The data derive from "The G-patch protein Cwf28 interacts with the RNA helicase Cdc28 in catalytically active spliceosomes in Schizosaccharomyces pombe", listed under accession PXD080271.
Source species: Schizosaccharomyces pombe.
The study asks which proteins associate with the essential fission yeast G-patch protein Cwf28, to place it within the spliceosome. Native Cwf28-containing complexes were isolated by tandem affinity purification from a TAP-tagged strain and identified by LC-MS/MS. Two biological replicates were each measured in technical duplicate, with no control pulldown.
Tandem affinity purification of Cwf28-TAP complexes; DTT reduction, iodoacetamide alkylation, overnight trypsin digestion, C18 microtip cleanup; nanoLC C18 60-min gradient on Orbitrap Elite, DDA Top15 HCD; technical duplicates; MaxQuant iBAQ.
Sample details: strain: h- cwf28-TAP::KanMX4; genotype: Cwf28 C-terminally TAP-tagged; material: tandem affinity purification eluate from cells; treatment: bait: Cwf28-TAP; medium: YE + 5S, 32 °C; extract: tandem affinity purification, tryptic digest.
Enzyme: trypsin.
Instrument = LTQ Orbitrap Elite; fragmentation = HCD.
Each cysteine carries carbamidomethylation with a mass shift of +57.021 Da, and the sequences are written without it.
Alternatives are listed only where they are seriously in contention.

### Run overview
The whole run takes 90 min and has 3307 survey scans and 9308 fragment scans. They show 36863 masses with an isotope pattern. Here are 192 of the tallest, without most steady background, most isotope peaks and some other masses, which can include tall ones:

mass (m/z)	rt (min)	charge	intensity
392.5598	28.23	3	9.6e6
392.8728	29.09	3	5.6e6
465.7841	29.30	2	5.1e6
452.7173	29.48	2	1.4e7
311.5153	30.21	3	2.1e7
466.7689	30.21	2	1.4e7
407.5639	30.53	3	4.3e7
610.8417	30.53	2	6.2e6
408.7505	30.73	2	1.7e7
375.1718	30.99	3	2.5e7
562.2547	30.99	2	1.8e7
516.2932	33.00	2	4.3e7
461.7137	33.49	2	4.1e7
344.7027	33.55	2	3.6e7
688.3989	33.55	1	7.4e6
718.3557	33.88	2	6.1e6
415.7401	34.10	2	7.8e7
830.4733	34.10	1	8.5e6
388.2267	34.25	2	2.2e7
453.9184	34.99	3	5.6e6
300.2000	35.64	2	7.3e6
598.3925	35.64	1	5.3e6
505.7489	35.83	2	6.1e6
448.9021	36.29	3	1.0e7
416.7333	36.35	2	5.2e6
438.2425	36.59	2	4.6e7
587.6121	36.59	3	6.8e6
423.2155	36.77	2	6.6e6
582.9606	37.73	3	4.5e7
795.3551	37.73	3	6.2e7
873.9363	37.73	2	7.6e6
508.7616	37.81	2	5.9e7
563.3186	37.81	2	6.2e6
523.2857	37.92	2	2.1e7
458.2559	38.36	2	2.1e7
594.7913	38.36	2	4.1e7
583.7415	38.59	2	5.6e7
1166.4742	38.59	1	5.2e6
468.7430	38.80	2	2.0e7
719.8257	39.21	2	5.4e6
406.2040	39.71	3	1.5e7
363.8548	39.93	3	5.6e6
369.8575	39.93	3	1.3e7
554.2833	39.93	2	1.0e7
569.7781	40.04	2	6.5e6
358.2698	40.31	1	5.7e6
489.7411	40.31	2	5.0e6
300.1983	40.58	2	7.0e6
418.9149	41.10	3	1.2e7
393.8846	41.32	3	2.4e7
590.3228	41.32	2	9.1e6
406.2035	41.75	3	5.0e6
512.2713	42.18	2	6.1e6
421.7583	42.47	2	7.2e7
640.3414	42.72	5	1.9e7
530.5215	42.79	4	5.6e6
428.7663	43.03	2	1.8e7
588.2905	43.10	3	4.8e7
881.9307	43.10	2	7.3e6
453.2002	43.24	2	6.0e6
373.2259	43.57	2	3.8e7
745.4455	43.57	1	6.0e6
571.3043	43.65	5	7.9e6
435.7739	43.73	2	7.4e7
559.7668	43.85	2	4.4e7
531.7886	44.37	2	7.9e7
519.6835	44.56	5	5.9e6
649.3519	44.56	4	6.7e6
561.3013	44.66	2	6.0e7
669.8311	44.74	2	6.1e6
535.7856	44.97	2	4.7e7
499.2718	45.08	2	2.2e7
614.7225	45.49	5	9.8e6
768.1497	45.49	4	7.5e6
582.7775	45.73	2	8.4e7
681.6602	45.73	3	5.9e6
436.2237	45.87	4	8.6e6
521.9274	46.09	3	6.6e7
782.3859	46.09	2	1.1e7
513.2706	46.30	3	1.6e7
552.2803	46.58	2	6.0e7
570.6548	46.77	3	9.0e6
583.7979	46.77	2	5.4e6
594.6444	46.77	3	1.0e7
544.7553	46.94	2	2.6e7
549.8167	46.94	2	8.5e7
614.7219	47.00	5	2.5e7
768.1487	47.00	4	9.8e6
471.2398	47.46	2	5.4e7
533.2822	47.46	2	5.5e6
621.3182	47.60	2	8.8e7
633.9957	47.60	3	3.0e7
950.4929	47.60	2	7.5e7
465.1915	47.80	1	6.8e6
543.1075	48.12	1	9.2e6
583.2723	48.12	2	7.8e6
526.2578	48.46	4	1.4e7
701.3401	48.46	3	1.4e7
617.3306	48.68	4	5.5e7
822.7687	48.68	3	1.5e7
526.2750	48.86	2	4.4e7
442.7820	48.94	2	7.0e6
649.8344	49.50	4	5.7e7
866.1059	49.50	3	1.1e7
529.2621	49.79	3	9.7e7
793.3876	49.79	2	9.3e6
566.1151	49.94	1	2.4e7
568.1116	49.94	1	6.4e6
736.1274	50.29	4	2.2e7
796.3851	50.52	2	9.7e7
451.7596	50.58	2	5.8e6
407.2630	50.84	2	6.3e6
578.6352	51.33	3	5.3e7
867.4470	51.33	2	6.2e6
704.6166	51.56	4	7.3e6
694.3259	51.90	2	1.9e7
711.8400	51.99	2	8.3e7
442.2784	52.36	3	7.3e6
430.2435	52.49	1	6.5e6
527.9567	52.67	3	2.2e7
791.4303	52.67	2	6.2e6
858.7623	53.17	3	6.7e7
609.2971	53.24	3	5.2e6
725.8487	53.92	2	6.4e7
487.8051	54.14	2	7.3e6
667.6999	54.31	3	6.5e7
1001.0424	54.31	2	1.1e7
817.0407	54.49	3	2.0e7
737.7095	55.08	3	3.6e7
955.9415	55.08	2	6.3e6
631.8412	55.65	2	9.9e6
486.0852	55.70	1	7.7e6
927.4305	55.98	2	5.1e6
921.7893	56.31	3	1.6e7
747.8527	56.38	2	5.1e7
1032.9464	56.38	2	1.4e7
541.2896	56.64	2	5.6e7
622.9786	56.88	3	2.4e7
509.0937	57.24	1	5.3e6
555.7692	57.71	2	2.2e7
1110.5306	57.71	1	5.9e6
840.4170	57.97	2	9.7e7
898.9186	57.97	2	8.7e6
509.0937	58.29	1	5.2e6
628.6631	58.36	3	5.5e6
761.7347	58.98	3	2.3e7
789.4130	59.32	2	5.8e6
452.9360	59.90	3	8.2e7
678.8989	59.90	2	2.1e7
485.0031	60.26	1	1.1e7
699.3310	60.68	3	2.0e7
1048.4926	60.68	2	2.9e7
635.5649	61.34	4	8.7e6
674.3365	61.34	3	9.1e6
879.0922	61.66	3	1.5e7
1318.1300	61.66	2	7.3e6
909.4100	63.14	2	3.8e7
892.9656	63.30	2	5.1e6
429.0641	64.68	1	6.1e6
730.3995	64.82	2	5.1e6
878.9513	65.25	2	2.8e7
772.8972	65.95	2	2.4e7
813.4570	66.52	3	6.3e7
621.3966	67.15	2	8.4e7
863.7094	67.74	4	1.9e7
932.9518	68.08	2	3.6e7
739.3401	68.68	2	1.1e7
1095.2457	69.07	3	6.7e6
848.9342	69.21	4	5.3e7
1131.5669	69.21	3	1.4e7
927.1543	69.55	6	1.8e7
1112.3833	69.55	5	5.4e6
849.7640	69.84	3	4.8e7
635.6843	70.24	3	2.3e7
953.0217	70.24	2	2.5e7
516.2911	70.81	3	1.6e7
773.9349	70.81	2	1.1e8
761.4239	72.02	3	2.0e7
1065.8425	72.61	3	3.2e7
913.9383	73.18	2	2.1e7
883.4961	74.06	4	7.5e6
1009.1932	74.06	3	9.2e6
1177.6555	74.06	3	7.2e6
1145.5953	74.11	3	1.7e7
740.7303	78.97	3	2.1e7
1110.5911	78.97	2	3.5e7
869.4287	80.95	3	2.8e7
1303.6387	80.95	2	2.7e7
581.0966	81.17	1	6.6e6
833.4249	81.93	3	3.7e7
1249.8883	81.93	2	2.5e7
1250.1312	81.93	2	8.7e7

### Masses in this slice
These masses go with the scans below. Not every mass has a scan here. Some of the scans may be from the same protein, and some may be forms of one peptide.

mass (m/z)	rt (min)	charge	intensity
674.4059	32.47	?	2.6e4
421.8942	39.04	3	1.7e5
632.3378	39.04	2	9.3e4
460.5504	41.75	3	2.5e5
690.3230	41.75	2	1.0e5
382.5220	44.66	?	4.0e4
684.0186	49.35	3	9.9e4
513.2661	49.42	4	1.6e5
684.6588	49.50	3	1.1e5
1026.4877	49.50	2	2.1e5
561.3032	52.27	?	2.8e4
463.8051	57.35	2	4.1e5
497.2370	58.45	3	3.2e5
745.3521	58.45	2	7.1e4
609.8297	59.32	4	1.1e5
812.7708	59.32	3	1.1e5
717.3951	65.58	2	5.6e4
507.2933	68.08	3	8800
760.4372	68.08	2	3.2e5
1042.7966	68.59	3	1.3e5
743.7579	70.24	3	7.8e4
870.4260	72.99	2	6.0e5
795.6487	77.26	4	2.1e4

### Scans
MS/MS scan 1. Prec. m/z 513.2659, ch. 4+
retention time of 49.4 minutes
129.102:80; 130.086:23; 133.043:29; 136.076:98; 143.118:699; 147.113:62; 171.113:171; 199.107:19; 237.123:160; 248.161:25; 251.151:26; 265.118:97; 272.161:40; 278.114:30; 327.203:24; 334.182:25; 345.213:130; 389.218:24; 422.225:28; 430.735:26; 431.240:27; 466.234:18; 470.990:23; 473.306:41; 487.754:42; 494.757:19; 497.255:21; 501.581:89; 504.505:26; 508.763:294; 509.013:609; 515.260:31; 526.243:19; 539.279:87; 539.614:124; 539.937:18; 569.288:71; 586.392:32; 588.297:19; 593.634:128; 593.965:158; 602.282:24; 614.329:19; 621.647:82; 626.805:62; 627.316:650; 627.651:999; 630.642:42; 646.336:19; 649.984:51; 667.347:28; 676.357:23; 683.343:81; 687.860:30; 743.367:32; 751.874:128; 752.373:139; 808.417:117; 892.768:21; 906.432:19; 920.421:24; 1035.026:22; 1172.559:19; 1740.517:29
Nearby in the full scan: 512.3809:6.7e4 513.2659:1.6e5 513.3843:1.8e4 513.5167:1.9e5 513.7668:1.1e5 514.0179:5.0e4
Marked peaks:
- y1 +K, 147.113
- y2 +T, 248.161
- y3 +P, 345.213
- y4 +K, 473.306
- y5 +L, 586.392
- y7++ +CN, 430.735
- y8++ +N, 487.754
- y9++ +Y, 569.288
- y10++ +D, 626.805
- y11++ +L, 683.343
- y12++ +H, 751.874
- y12+++, 501.581
- y13++ +L, 808.417
- y13+++, 539.279
- y14+++ +Y, 593.634
- y15+++ +T, 627.316
- b2 +GL, 171.113
- b3 +T, 272.161
- y1-H2O, 129.102
- y1-NH3, 130.086
- y3-H2O, 327.203
- y7-NH3++, 422.225
- y12-NH3++, 743.367
- b6-H2O, 667.347
- b6-H2O++, 334.182
- b10-H2O, 1172.559
- a2, 143.118
- prec-H2O++++, 508.763
- prec-NH3++++, 509.013
- internal PT, 199.107
- internal TY-CO, 237.123
- internal LH, 251.151
- internal TY, 265.118
- internal YN, 278.114
- internal TYLH, 515.260
- imm(C(cam)), 133.043
- imm(Y), 136.076
- y7++ isotope, 431.240
- y13+++ isotope, 539.614
- y14+++ isotope, 593.965
- y15+++ isotope, 627.651
- y12++ isotope, 752.373
Top hit: GLTYLHLDYNCNLKPTK [near certain]

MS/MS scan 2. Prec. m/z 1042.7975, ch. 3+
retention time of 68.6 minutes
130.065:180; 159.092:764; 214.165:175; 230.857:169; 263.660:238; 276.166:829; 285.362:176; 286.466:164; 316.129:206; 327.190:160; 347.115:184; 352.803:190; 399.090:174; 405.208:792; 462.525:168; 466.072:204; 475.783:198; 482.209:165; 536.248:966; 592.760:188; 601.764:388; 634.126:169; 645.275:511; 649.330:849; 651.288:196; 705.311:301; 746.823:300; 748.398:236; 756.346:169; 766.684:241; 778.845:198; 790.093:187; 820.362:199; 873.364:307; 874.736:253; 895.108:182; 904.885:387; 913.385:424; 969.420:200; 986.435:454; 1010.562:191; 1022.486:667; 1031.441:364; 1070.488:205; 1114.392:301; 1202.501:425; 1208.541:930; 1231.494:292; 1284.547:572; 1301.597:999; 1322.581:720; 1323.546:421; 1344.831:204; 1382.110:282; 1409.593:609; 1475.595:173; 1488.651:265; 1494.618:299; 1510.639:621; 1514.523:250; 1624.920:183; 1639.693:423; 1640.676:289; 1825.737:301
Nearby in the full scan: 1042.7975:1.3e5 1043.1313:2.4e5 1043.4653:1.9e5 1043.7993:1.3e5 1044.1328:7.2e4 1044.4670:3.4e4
Marked peaks:
- y2 +TR, 276.166
- y3 +E, 405.208
- y4 +M, 536.248
- y5 +L, 649.330
- y6 +V, 748.398
- y8 +CN, 1022.486
- y10 +GE, 1208.541
- y11 +N, 1322.581
- y12 +S, 1409.593
- y12++, 705.311
- y13 +T, 1510.639
- y14 +E, 1639.693
- y14++, 820.362
- y15++ +W, 913.385
- b2 +WC, 347.115
- b5 +QGI, 645.275
- b7 +NN, 873.364
- b8 +L, 986.435
- b11 +TDV, 1301.597
- y13-H2O++, 746.823
- y15-NH3++, 904.885
- y24-NH3++, 1382.110
- b8-NH3, 969.420
- b9-NH3, 1070.488
- b11-NH3, 1284.547
- internal WE, 316.129
- imm(W), 159.092
Top hit: WCQGINNLTDVWETSNGECNVLMETR [near certain]

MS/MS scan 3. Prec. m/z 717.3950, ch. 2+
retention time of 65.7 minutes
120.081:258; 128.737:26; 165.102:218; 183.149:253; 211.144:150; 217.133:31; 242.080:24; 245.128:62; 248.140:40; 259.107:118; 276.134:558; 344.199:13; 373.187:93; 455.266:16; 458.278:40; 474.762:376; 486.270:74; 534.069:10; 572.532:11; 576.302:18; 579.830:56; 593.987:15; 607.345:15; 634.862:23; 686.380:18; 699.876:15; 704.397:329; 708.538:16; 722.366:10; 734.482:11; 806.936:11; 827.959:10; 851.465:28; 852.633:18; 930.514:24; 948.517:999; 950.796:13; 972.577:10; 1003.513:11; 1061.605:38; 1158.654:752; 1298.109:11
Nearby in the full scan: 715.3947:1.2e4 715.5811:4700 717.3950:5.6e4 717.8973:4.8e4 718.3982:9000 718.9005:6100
Marked peaks:
- y5, 607.345
- y6 +P, 704.397
- y7 +F, 851.465
- y8 +P, 948.517
- y8++, 474.762
- y9 +I, 1061.605
- y10 +P, 1158.654
- y10++, 579.830
- b2 +FQ, 276.134
- b3 +P, 373.187
- b4 +I, 486.270
- y6-H2O, 686.380
- y8-H2O, 930.514
- b2-NH3, 259.107
- a2, 248.140
- a4, 458.278
- internal PI-CO, 183.149
- internal PI, 211.144
- internal PF-CO, 217.133
- internal PF, 245.128
- internal PIPF, 455.266
- imm(F), 120.081
Top hit: FQPIPFPPLSYK [near certain]

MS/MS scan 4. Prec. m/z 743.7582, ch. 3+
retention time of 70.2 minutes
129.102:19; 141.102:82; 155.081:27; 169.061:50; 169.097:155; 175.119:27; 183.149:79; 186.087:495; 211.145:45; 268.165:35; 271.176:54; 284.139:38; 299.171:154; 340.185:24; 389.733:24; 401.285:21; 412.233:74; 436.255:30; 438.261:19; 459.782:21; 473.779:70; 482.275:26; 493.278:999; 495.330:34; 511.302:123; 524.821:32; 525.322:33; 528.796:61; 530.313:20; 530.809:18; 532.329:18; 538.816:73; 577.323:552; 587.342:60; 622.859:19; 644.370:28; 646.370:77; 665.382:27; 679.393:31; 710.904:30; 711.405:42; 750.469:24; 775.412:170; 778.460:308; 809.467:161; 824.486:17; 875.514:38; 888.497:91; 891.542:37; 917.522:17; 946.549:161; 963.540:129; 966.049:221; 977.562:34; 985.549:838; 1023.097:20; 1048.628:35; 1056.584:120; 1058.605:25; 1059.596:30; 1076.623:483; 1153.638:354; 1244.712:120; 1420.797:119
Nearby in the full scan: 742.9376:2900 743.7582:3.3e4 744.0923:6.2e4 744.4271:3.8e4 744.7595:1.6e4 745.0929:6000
Marked peaks:
- y1 +R, 175.119
- y3 +IL, 401.285
- y4 +M, 532.329
- y5 +N, 646.370
- y6 +E, 775.412
- y7 +I, 888.497
- y8 +P, 985.549
- y8++, 493.278
- y9 +A, 1056.584
- y9++, 528.796
- y10 +P, 1153.638
- y10++, 577.323
- y13 +PGL, 1420.797
- y13++, 710.904
- y15++ +KV, 824.486
- y16++ +W, 917.522
- y17++ +P, 966.049
- y17+++, 644.370
- b2 +AN, 186.087
- b3 +I, 299.171
- b7, 809.467
- b9 +PG, 963.540
- b9++, 482.275
- b10 +L, 1076.623
- b10++, 538.816
- b11++ +P, 587.342
- b12 +A, 1244.712
- b12++, 622.859
- b2-NH3, 169.061
- b10-H2O, 1058.605
- b10-NH3, 1059.596
- a3, 271.176
- a10, 1048.628
- internal PA-CO, 141.102
- internal PG, 155.081
- internal PA, 169.097
- internal IP-CO, 183.149
- internal IP, 211.145
- internal PGL, 268.165
- internal PW, 284.139
- internal PIE, 340.185
- internal PWK, 412.233
- internal PGLPA, 436.255
- internal PWKV, 511.302
- internal IPWK, 525.322
- y13++ isotope, 711.405
Top hit: ANIPWKVPGLPAPIENMILR [near certain]

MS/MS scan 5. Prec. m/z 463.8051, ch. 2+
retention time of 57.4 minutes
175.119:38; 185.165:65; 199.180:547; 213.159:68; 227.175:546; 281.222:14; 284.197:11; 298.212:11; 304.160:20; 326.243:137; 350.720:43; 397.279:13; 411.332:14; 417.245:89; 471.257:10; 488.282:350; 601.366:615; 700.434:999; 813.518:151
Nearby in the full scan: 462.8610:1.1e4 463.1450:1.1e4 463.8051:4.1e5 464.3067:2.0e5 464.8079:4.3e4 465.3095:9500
Marked peaks:
- y1 +R, 175.119
- y2 +E, 304.160
- y3 +L, 417.245
- y4 +A, 488.282
- y5 +L, 601.366
- y6 +V, 700.434
- y6++, 350.720
- y7 +L, 813.518
- b2 +LL, 227.175
- b3 +V, 326.243
- y4-NH3, 471.257
- a2, 199.180
- internal LV-CO, 185.165
- internal LV, 213.159
- internal VLA, 284.197
- internal LAL, 298.212
- internal LVLA, 397.279
Top hit: LLVLALER [near certain]

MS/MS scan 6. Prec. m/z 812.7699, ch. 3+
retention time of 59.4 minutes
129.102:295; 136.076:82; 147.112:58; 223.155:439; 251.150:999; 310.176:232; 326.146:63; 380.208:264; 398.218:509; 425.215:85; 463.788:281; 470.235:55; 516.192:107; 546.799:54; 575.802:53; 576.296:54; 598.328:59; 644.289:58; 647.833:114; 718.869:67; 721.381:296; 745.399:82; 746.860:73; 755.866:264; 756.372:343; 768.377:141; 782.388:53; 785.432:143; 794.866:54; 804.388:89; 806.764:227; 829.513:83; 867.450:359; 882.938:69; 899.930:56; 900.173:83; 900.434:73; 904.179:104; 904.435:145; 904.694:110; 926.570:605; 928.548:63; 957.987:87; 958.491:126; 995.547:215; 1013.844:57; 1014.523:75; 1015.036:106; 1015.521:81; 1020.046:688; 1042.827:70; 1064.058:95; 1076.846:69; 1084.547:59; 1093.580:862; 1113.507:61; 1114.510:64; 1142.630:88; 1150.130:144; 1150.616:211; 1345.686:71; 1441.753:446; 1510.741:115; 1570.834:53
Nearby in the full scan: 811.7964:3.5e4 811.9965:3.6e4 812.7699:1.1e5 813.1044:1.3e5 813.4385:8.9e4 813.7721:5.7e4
Marked peaks:
- y1 +K, 147.112
- y2 +Y, 310.176
- y7, 829.513
- y8 +P, 926.570
- y8++, 463.788
- y10 +SE, 1142.630
- y13 +PSD, 1441.753
- y13++, 721.381
- y14++ +K, 785.432
- y18++, 1020.046
- y19++ +F, 1093.580
- y20++ +L, 1150.130
- b2 +HL, 251.150
- b3 +F, 398.218
- b6 +PSW, 768.377
- b7 +V, 867.450
- b8 +K, 995.547
- b9++ +P, 546.799
- b11++ +SD, 647.833
- b13 +SE, 1510.741
- b13++, 755.866
- b14++ +P, 804.388
- b17++ +PPL, 957.987
- b18++ +L, 1014.523
- b19++ +V, 1064.058
- y1-H2O, 129.102
- b3-H2O, 380.208
- b13-H2O++, 746.860
- a2, 223.155
- prec-H2O+++, 806.764
- internal PSWV, 470.235
- internal PSDSE, 516.192
- imm(Y), 136.076
- b13++ isotope, 756.372
- b17++ isotope, 958.491
Top hit: HLFPSWVKPSDSEPPPLLVYK [near certain]

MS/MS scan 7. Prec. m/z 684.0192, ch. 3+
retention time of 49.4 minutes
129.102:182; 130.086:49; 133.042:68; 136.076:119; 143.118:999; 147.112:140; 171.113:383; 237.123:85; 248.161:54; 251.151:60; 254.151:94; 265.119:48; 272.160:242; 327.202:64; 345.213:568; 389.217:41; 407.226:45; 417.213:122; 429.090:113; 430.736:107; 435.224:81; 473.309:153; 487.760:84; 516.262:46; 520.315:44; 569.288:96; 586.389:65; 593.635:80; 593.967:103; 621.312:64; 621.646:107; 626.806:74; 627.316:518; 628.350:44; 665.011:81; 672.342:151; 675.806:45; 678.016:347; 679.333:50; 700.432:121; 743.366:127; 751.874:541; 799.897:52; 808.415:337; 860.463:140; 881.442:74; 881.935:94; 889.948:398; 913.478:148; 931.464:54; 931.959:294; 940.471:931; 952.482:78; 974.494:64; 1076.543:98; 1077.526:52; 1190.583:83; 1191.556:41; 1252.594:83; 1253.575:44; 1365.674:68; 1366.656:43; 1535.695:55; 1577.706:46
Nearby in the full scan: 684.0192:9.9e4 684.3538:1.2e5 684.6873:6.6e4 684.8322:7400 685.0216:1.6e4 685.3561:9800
Same neutral mass as scan 1, at another charge and at about the same time. Shared peaks include scan 1's y7++, y8++, y9++, y10++, y12++, y13++, y14+++ and y15+++.
Marked peaks:
- y1 +K, 147.112
- y2 +T, 248.161
- y3 +P, 345.213
- y4 +K, 473.309
- y5 +L, 586.389
- y6 +N, 700.432
- y7 +C, 860.463
- y7++, 430.736
- y8++ +N, 487.760
- y9++ +Y, 569.288
- y10 +D, 1252.594
- y10++, 626.806
- y11 +L, 1365.674
- y12++ +H, 751.874
- y13++ +L, 808.415
- y14++ +Y, 889.948
- y14+++, 593.635
- y15++ +T, 940.471
- y15+++, 627.316
- y16+++ +L, 665.011
- b2 +GL, 171.113
- b3 +T, 272.160
- b4 +Y, 435.224
- b8, 913.478
- b9 +Y, 1076.543
- b10 +N, 1190.583
- b11++ +C, 675.806
- b16++, 952.482
- y1-H2O, 129.102
- y1-NH3, 130.086
- y3-H2O, 327.202
- y12-NH3++, 743.366
- y13-NH3++, 799.897
- y14-NH3++, 881.442
- y15-H2O++, 931.464
- y15-NH3++, 931.959
- b3-H2O, 254.151
- b4-H2O, 417.213
- a2, 143.118
- a4, 407.226
- prec-H2O+++, 678.016
- internal TY-CO, 237.123
- internal LH, 251.151
- internal TY, 265.119
- internal CNLK, 516.262
- imm(C(cam)), 133.042
- imm(Y), 136.076
- y14+++ isotope, 593.967
Top hit: GLTYLHLDYNCNLKPTK [near certain]

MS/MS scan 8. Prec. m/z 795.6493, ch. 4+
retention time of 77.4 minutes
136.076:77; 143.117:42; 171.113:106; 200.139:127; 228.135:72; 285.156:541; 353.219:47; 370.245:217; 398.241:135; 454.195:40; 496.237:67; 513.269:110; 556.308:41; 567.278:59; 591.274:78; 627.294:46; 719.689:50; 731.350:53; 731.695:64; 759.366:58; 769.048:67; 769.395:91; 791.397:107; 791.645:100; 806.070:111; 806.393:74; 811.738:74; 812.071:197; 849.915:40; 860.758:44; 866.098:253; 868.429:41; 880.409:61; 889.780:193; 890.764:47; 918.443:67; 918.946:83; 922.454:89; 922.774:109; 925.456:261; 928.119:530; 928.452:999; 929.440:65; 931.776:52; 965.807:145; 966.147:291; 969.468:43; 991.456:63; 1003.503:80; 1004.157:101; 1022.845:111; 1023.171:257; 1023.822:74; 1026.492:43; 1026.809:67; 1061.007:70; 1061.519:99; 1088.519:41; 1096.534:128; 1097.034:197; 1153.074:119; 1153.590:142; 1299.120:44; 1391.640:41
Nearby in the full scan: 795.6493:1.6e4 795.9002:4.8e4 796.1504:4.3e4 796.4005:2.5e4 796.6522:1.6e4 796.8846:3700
Marked peaks:
- y5, 627.294
- y7 +QL, 868.429
- y8 +G, 925.456
- y14++, 849.915
- y15++ +H, 918.443
- y17++ +GL, 1003.503
- y18++ +D, 1061.007
- y19++ +A, 1096.534
- y19+++, 731.350
- y20++ +L, 1153.074
- y20+++, 769.048
- y21+++ +Q, 811.738
- y22+++ +Y, 866.098
- y23+++ +A, 889.780
- y24+++ +D, 928.119
- y25+++ +I, 965.807
- y27+++ +GN, 1022.845
- b2 +LG, 171.113
- b3 +N, 285.156
- b4 +I, 398.241
- b5 +D, 513.269
- b5-NH3, 496.237
- b6-NH3, 567.278
- a2, 143.117
- a4, 370.245
- prec-NH3++++, 791.397
- internal NI-CO, 200.139
- internal NI, 228.135
- imm(Y), 136.076
- prec-NH3++++ isotope, 791.645
- y21+++ isotope, 812.071
- y15++ isotope, 918.946
- y24+++ isotope, 928.452
- y25+++ isotope, 966.147
- y27+++ isotope, 1023.171
- y19++ isotope, 1097.034
Top hit: LGNIDAYQLADGLHYIFNHVGQLTGMYR [near certain]

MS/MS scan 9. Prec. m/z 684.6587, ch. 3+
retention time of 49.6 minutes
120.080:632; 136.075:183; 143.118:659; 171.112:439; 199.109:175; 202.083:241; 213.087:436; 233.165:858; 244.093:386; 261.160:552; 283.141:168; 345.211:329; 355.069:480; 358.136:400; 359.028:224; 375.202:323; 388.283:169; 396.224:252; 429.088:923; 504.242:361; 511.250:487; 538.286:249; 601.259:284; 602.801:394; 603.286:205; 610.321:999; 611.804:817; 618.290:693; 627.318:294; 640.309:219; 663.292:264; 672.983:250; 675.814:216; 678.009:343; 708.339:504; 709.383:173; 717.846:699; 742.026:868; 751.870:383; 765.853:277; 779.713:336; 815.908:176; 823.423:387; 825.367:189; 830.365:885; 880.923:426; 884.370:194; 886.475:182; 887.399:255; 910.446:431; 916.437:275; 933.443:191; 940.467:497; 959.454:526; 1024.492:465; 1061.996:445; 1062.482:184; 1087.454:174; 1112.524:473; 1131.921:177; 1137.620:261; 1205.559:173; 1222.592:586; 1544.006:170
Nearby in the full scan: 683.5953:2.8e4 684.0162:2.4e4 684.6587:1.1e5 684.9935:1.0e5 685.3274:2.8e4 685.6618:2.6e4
Marked peaks:
- y3++ +YSK, 199.109
- y4 +N, 511.250
- y5 +V, 610.321
- y6 +V, 709.383
- y7 +N, 823.423
- y8 +S, 910.446
- y9 +N, 1024.492
- y11 +PT, 1222.592
- y11++, 611.804
- y13++ +PD, 717.846
- b2 +FL, 261.160
- b3 +N, 375.202
- b4 +E, 504.242
- b5 +N, 618.290
- b7 +PD, 830.365
- y11-NH3, 1205.559
- y11-H2O++, 602.801
- y11-NH3++, 603.286
- y14-H2O++, 765.853
- y16-H2O++, 887.399
- b5-NH3, 601.259
- a2, 233.165
- internal NS, 202.083
- internal PD, 213.087
- internal NE, 244.093
- internal NEN, 358.136
- imm(F), 120.080
- imm(Y), 136.075
Top hit: FLNENPDPTNSNVVNYSK [near certain]

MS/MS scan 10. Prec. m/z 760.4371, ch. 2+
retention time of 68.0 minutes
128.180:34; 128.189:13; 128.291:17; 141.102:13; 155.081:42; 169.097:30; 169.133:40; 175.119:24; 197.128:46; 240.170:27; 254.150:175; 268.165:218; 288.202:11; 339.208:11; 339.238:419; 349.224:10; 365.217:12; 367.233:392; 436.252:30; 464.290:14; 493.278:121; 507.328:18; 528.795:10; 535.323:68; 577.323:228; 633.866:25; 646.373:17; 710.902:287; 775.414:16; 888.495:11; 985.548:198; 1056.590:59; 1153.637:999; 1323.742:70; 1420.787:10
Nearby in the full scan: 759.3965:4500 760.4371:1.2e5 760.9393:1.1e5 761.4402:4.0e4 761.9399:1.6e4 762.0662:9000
Relative to scan 4, the neutral mass is about 709.39 Da lighter. Recurring here: that scan's y8, y8++, y9, y9++, y10, y10++, y13 and y13++. Shifted by that mass: scan 4's b9 to 254.150 (b3 here), b10 to 367.233 (b4 here), b12 to 535.323 (b6 here).
Marked peaks:
- y1 +R, 175.119
- y2 +L, 288.202
- y5 +NMI, 646.373
- y6 +E, 775.414
- y7 +I, 888.495
- y8 +P, 985.548
- y8++, 493.278
- y9 +A, 1056.590
- y9++, 528.795
- y10 +P, 1153.637
- y10++, 577.323
- y11++ +L, 633.866
- y12 +G, 1323.742
- y13 +P, 1420.787
- y13++, 710.902
- b2 +VP, 197.128
- b3 +G, 254.150
- b4 +L, 367.233
- b5 +P, 464.290
- b6 +A, 535.323
- b4-H2O, 349.224
- a2, 169.133
- a4, 339.238
- a6, 507.328
- internal PA-CO, 141.102
- internal PG, 155.081
- internal PA, 169.097
- internal PGL, 268.165
- internal PGLP, 365.217
- internal PGLPA, 436.252
Top hit: VPGLPAPIENMILR [near certain]

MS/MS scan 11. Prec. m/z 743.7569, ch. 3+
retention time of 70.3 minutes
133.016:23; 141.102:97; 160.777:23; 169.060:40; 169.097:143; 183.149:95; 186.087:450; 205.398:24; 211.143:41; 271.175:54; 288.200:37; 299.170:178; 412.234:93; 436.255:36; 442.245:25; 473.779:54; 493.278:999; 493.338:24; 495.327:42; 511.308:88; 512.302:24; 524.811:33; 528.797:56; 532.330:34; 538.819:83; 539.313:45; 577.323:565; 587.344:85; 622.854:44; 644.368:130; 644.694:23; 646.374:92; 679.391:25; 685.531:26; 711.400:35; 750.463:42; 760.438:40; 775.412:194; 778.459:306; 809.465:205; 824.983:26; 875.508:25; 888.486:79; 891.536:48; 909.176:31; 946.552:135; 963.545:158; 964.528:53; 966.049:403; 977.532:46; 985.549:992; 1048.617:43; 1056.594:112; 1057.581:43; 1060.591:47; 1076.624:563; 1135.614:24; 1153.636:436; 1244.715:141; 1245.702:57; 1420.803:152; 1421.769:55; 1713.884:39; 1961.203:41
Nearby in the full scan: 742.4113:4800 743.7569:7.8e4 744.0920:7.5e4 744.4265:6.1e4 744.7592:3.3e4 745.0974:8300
The same precursor as scan 4 and at about the same time. Recurring here: that scan's y8++, y9, y9++, y10, y10++, y13, y17++ and y17+++.
Marked peaks:
- y2 +LR, 288.200
- y4 +MI, 532.330
- y5 +N, 646.374
- y6 +E, 775.412
- y7 +I, 888.486
- y8 +P, 985.549
- y8++, 493.278
- y9 +A, 1056.594
- y9++, 528.797
- y10 +P, 1153.636
- y10++, 577.323
- y13 +PGL, 1420.803
- y14++ +V, 760.438
- y17++ +PWK, 966.049
- y17+++, 644.368
- b2 +AN, 186.087
- b3 +I, 299.170
- b7, 809.465
- b9 +PG, 963.545
- b10 +L, 1076.624
- b10++, 538.819
- b11++ +P, 587.344
- b12 +A, 1244.715
- b12++, 622.854
- y10-H2O, 1135.614
- b2-NH3, 169.060
- a3, 271.175
- internal PA-CO, 141.102
- internal PA, 169.097
- internal IP-CO, 183.149
- internal IP, 211.143
- internal PWK, 412.234
- internal PGLPA, 436.255
Top hit: ANIPWKVPGLPAPIENMILR [near certain]

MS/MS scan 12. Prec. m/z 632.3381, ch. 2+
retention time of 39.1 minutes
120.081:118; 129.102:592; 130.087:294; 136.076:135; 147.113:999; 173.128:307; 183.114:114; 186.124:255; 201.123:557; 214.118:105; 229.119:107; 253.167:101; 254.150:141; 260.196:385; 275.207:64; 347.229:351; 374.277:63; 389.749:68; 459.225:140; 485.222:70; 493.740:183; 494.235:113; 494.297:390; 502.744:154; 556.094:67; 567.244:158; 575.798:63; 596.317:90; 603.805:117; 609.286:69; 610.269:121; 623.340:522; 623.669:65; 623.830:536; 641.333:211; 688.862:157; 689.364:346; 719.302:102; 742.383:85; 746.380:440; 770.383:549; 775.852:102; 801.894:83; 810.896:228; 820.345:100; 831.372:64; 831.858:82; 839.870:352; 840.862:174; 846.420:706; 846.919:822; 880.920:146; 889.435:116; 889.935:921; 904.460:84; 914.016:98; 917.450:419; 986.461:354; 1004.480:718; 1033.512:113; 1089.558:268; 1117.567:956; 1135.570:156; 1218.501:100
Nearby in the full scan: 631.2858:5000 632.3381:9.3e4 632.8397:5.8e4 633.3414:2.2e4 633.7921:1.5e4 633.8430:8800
Marked peaks:
- y1 +K, 147.113
- y2 +L, 260.196
- y3 +S, 347.229
- y4 +F, 494.297
- y5 +E, 623.340
- y9++, 575.798
- b5, 641.333
- b6 +E, 770.383
- b7 +F, 917.450
- b7++, 459.225
- b8 +S, 1004.480
- b8++, 502.744
- b9 +L, 1117.567
- y1-H2O, 129.102
- y1-NH3, 130.087
- b2-NH3, 253.167
- b8-H2O, 986.461
- b8-H2O++, 493.740
- b8-NH3++, 494.235
- a6, 742.383
- prec-NH3++, 623.830
- internal SL-CO, 173.128
- internal SL-H2O, 183.114
- internal SL, 201.123
- imm(F), 120.081
Top hit: IRQNEEFSLK [near certain]

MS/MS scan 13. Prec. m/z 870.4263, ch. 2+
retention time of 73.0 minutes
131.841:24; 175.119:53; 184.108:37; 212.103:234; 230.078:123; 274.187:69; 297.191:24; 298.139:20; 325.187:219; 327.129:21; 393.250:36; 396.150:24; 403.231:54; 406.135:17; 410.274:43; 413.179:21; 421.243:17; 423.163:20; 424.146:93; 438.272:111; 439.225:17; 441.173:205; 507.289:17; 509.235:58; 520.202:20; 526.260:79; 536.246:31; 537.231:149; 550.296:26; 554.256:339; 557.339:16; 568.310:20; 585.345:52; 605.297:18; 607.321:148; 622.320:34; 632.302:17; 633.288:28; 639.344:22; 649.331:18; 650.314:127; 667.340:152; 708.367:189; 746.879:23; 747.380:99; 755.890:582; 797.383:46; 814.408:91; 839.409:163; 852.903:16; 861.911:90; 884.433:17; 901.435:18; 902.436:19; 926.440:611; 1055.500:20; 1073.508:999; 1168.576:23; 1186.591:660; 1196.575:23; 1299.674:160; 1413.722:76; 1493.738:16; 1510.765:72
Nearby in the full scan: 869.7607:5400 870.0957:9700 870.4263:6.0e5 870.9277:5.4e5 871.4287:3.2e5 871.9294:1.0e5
Marked peaks:
- y1 +R, 175.119
- y2 +V, 274.187
- y3 +E, 403.231
- y4 +F, 550.296
- y5 +G, 607.321
- y6 +T, 708.367
- y7 +M, 839.409
- y8 +S, 926.440
- y9 +F, 1073.508
- y10 +L, 1186.591
- y11 +L, 1299.674
- y12 +N, 1413.722
- y13 +P, 1510.765
- y13++, 755.890
- b2 +DN, 230.078
- b3 +P, 327.129
- b4 +N, 441.173
- b5 +L, 554.256
- b6 +L, 667.340
- b7 +F, 814.408
- b8 +S, 901.435
- y9-H2O, 1055.500
- y10-H2O, 1168.576
- y13-NH3, 1493.738
- y13-H2O++, 746.879
- y13-NH3++, 747.380
- b4-H2O, 423.163
- b4-NH3, 424.146
- b5-H2O, 536.246
- b5-NH3, 537.231
- b6-H2O, 649.331
- b6-NH3, 650.314
- b7-NH3, 797.383
- a4, 413.179
- a5, 526.260
- a6, 639.344
- prec-NH3++, 861.911
- internal NP-CO, 184.108
- internal NP, 212.103
- internal PNL, 325.187
- internal PNLL, 438.272
- b8 isotope, 902.436
Top hit: DNPNLLFSMTGFEVR [near certain]

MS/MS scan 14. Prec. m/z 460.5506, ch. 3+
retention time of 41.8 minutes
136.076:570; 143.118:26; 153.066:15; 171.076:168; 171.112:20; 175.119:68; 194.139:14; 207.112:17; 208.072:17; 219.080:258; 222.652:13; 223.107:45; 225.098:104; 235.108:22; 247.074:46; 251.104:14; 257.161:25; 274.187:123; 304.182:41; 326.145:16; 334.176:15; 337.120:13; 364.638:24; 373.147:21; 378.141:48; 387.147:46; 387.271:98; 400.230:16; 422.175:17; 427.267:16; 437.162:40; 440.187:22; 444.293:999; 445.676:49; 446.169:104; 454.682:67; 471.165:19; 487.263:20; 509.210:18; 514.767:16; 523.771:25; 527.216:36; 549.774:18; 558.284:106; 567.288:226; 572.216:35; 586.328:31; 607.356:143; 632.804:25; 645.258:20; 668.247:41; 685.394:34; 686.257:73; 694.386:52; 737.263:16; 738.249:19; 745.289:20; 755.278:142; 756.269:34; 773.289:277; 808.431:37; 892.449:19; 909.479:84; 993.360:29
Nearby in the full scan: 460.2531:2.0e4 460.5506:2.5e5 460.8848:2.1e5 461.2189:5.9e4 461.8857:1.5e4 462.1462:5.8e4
Marked peaks:
- y1 +R, 175.119
- y2 +V, 274.187
- y3 +L, 387.271
- y3++, 194.139
- y4 +G, 444.293
- y4++, 222.652
- y5 +Y, 607.356
- y5++, 304.182
- y6 +S, 694.386
- y7 +N, 808.431
- y8 +T, 909.479
- y9++ +H, 523.771
- y10++ +S, 567.288
- y11++ +M, 632.804
- b2 +DM, 247.074
- b4 +SH, 471.165
- b5 +T, 572.216
- b6 +N, 686.257
- b7 +S, 773.289
- b7++, 387.147
- y2-NH3, 257.161
- y4-NH3, 427.267
- y8-NH3, 892.449
- y9-H2O++, 514.767
- y10-H2O++, 558.284
- b6-H2O, 668.247
- b7-H2O, 755.278
- b7-H2O++, 378.141
- a2, 219.080
- a7, 745.289
- internal GL-CO, 143.118
- internal GL, 171.112
- internal SY-CO, 223.107
- internal SH, 225.098
- internal SY, 251.104
- internal SHT, 326.145
- internal YGL, 334.176
- internal SHTN, 440.187
- imm(Y), 136.076
Top hit: DMSHTNSYGLVR [near certain]

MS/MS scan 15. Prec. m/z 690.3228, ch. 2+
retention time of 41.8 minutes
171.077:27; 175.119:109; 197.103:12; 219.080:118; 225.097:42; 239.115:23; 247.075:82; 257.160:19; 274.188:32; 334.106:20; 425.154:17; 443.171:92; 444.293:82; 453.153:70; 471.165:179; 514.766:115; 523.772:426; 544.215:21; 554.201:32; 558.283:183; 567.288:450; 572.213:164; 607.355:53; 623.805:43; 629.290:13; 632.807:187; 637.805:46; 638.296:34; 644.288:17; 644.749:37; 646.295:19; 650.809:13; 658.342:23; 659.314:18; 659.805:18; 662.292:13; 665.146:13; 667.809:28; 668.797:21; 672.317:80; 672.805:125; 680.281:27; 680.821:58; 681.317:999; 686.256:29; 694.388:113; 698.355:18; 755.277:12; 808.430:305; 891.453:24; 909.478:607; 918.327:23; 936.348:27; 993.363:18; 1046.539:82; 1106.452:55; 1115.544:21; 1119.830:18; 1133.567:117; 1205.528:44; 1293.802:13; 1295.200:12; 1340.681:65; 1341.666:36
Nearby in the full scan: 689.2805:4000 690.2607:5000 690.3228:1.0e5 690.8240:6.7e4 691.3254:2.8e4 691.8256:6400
The same neutral mass as scan 14, at another charge and at about the same time. Shared peaks include that scan's y4, y5, y6, y7, y8, y9++, y10++ and y11++.
Marked peaks:
- y1 +R, 175.119
- y2 +V, 274.188
- y4 +GL, 444.293
- y5 +Y, 607.355
- y6 +S, 694.388
- y7 +N, 808.430
- y8 +T, 909.478
- y9 +H, 1046.539
- y9++, 523.772
- y10 +S, 1133.567
- y10++, 567.288
- y11++ +M, 632.807
- b2 +DM, 247.075
- b3 +S, 334.106
- b4 +H, 471.165
- b5 +T, 572.213
- b6 +N, 686.256
- b8 +SY, 936.348
- b9 +G, 993.363
- b10 +L, 1106.452
- b11 +V, 1205.528
- y2-NH3, 257.160
- y9-H2O++, 514.766
- y10-H2O++, 558.283
- y11-H2O++, 623.805
- b4-H2O, 453.153
- b5-H2O, 554.201
- b7-H2O, 755.277
- a2, 219.080
- a4, 443.171
- a5, 544.215
- prec-H2O++, 681.317
- internal SH-CO, 197.103
- internal SH, 225.097
- internal HT, 239.115
Top hit: DMSHTNSYGLVR [near certain]

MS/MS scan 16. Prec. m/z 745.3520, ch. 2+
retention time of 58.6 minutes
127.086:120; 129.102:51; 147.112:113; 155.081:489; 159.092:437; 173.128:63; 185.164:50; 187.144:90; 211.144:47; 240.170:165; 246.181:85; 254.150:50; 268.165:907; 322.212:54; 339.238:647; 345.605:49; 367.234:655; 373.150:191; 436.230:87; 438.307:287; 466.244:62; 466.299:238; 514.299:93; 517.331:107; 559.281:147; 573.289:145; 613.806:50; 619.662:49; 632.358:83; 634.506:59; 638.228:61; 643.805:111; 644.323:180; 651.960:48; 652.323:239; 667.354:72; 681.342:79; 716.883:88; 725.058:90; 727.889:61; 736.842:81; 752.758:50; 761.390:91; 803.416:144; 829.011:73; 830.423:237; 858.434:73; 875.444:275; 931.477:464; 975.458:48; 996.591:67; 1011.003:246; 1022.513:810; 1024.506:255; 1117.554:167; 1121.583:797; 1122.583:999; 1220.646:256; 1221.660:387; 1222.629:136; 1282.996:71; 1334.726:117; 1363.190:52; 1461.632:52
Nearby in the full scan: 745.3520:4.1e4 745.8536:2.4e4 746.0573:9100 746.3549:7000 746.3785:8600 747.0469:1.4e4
Marked peaks:
- y3 +FNR, 436.230
- y4 +H, 573.289
- y5 +A, 644.323
- y7 +SV, 830.423
- y8 +T, 931.477
- y8++, 466.244
- y9 +W, 1117.554
- y9++, 559.281
- y10++ +W, 652.323
- b3 +ADW, 373.150
- y10-NH3++, 643.805
- prec-NH3++, 736.842
- imm(W), 159.092
Top hit: ADWWTSVAHFNR [near certain]
Apparently also in the isolation window: GPLVVFNEDTGIVK (2+), giving y1 147.112, b2 155.081, y2 246.181, b3 268.165, b4 367.234, b5 466.299, y5 517.331, y6 632.358, y8 875.444, y9 1022.513, y10 1121.583, y11 1220.646

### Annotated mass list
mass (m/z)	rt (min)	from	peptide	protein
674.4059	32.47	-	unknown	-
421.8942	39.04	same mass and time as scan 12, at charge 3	IRQNEEFSLK	spp42
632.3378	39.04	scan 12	IRQNEEFSLK	spp42
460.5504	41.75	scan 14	DMSHTNSYGLVR	spp42
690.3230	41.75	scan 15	DMSHTNSYGLVR	spp42
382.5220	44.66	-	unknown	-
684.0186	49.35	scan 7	GLTYLHLDYNCNLKPTK	spp42
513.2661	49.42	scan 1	GLTYLHLDYNCNLKPTK	spp42
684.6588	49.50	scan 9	FLNENPDPTNSNVVNYSK	spp42
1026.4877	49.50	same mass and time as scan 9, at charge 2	FLNENPDPTNSNVVNYSK	spp42
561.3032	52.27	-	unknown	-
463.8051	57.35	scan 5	LLVLALER	spp42
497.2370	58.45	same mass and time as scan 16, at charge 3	ADWWTSVAHFNR	spp42
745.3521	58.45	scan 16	ADWWTSVAHFNR	spp42
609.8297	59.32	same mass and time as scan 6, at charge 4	HLFPSWVKPSDSEPPPLLVYK	spp42
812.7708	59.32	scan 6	HLFPSWVKPSDSEPPPLLVYK	spp42
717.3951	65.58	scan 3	FQPIPFPPLSYK	spp42
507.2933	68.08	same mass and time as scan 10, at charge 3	VPGLPAPIENMILR	spp42
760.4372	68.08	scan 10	VPGLPAPIENMILR	spp42
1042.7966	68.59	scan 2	WCQGINNLTDVWETSNGECNVLMETR	spp42
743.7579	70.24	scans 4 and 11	ANIPWKVPGLPAPIENMILR	spp42
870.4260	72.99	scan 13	DNPNLLFSMTGFEVR	spp42
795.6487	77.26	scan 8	LGNIDAYQLADGLHYIFNHVGQLTGMYR	spp42

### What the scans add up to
- Scans 1, 2, 3, 4, 5, 6, 7, 8, 9, 10, 11, 12, 13, 14, 15 and 16: 13 peptides of Pre-mRNA-splicing factor spp42 (spp42, O14187). These scans cover residues 535-551, 589-616, 745-764, 770-781, 845-856, 861-868, 957-1003, 1044-1055, 1136-1153, 1206-1220 and 1225-1234 of its 2363 residues.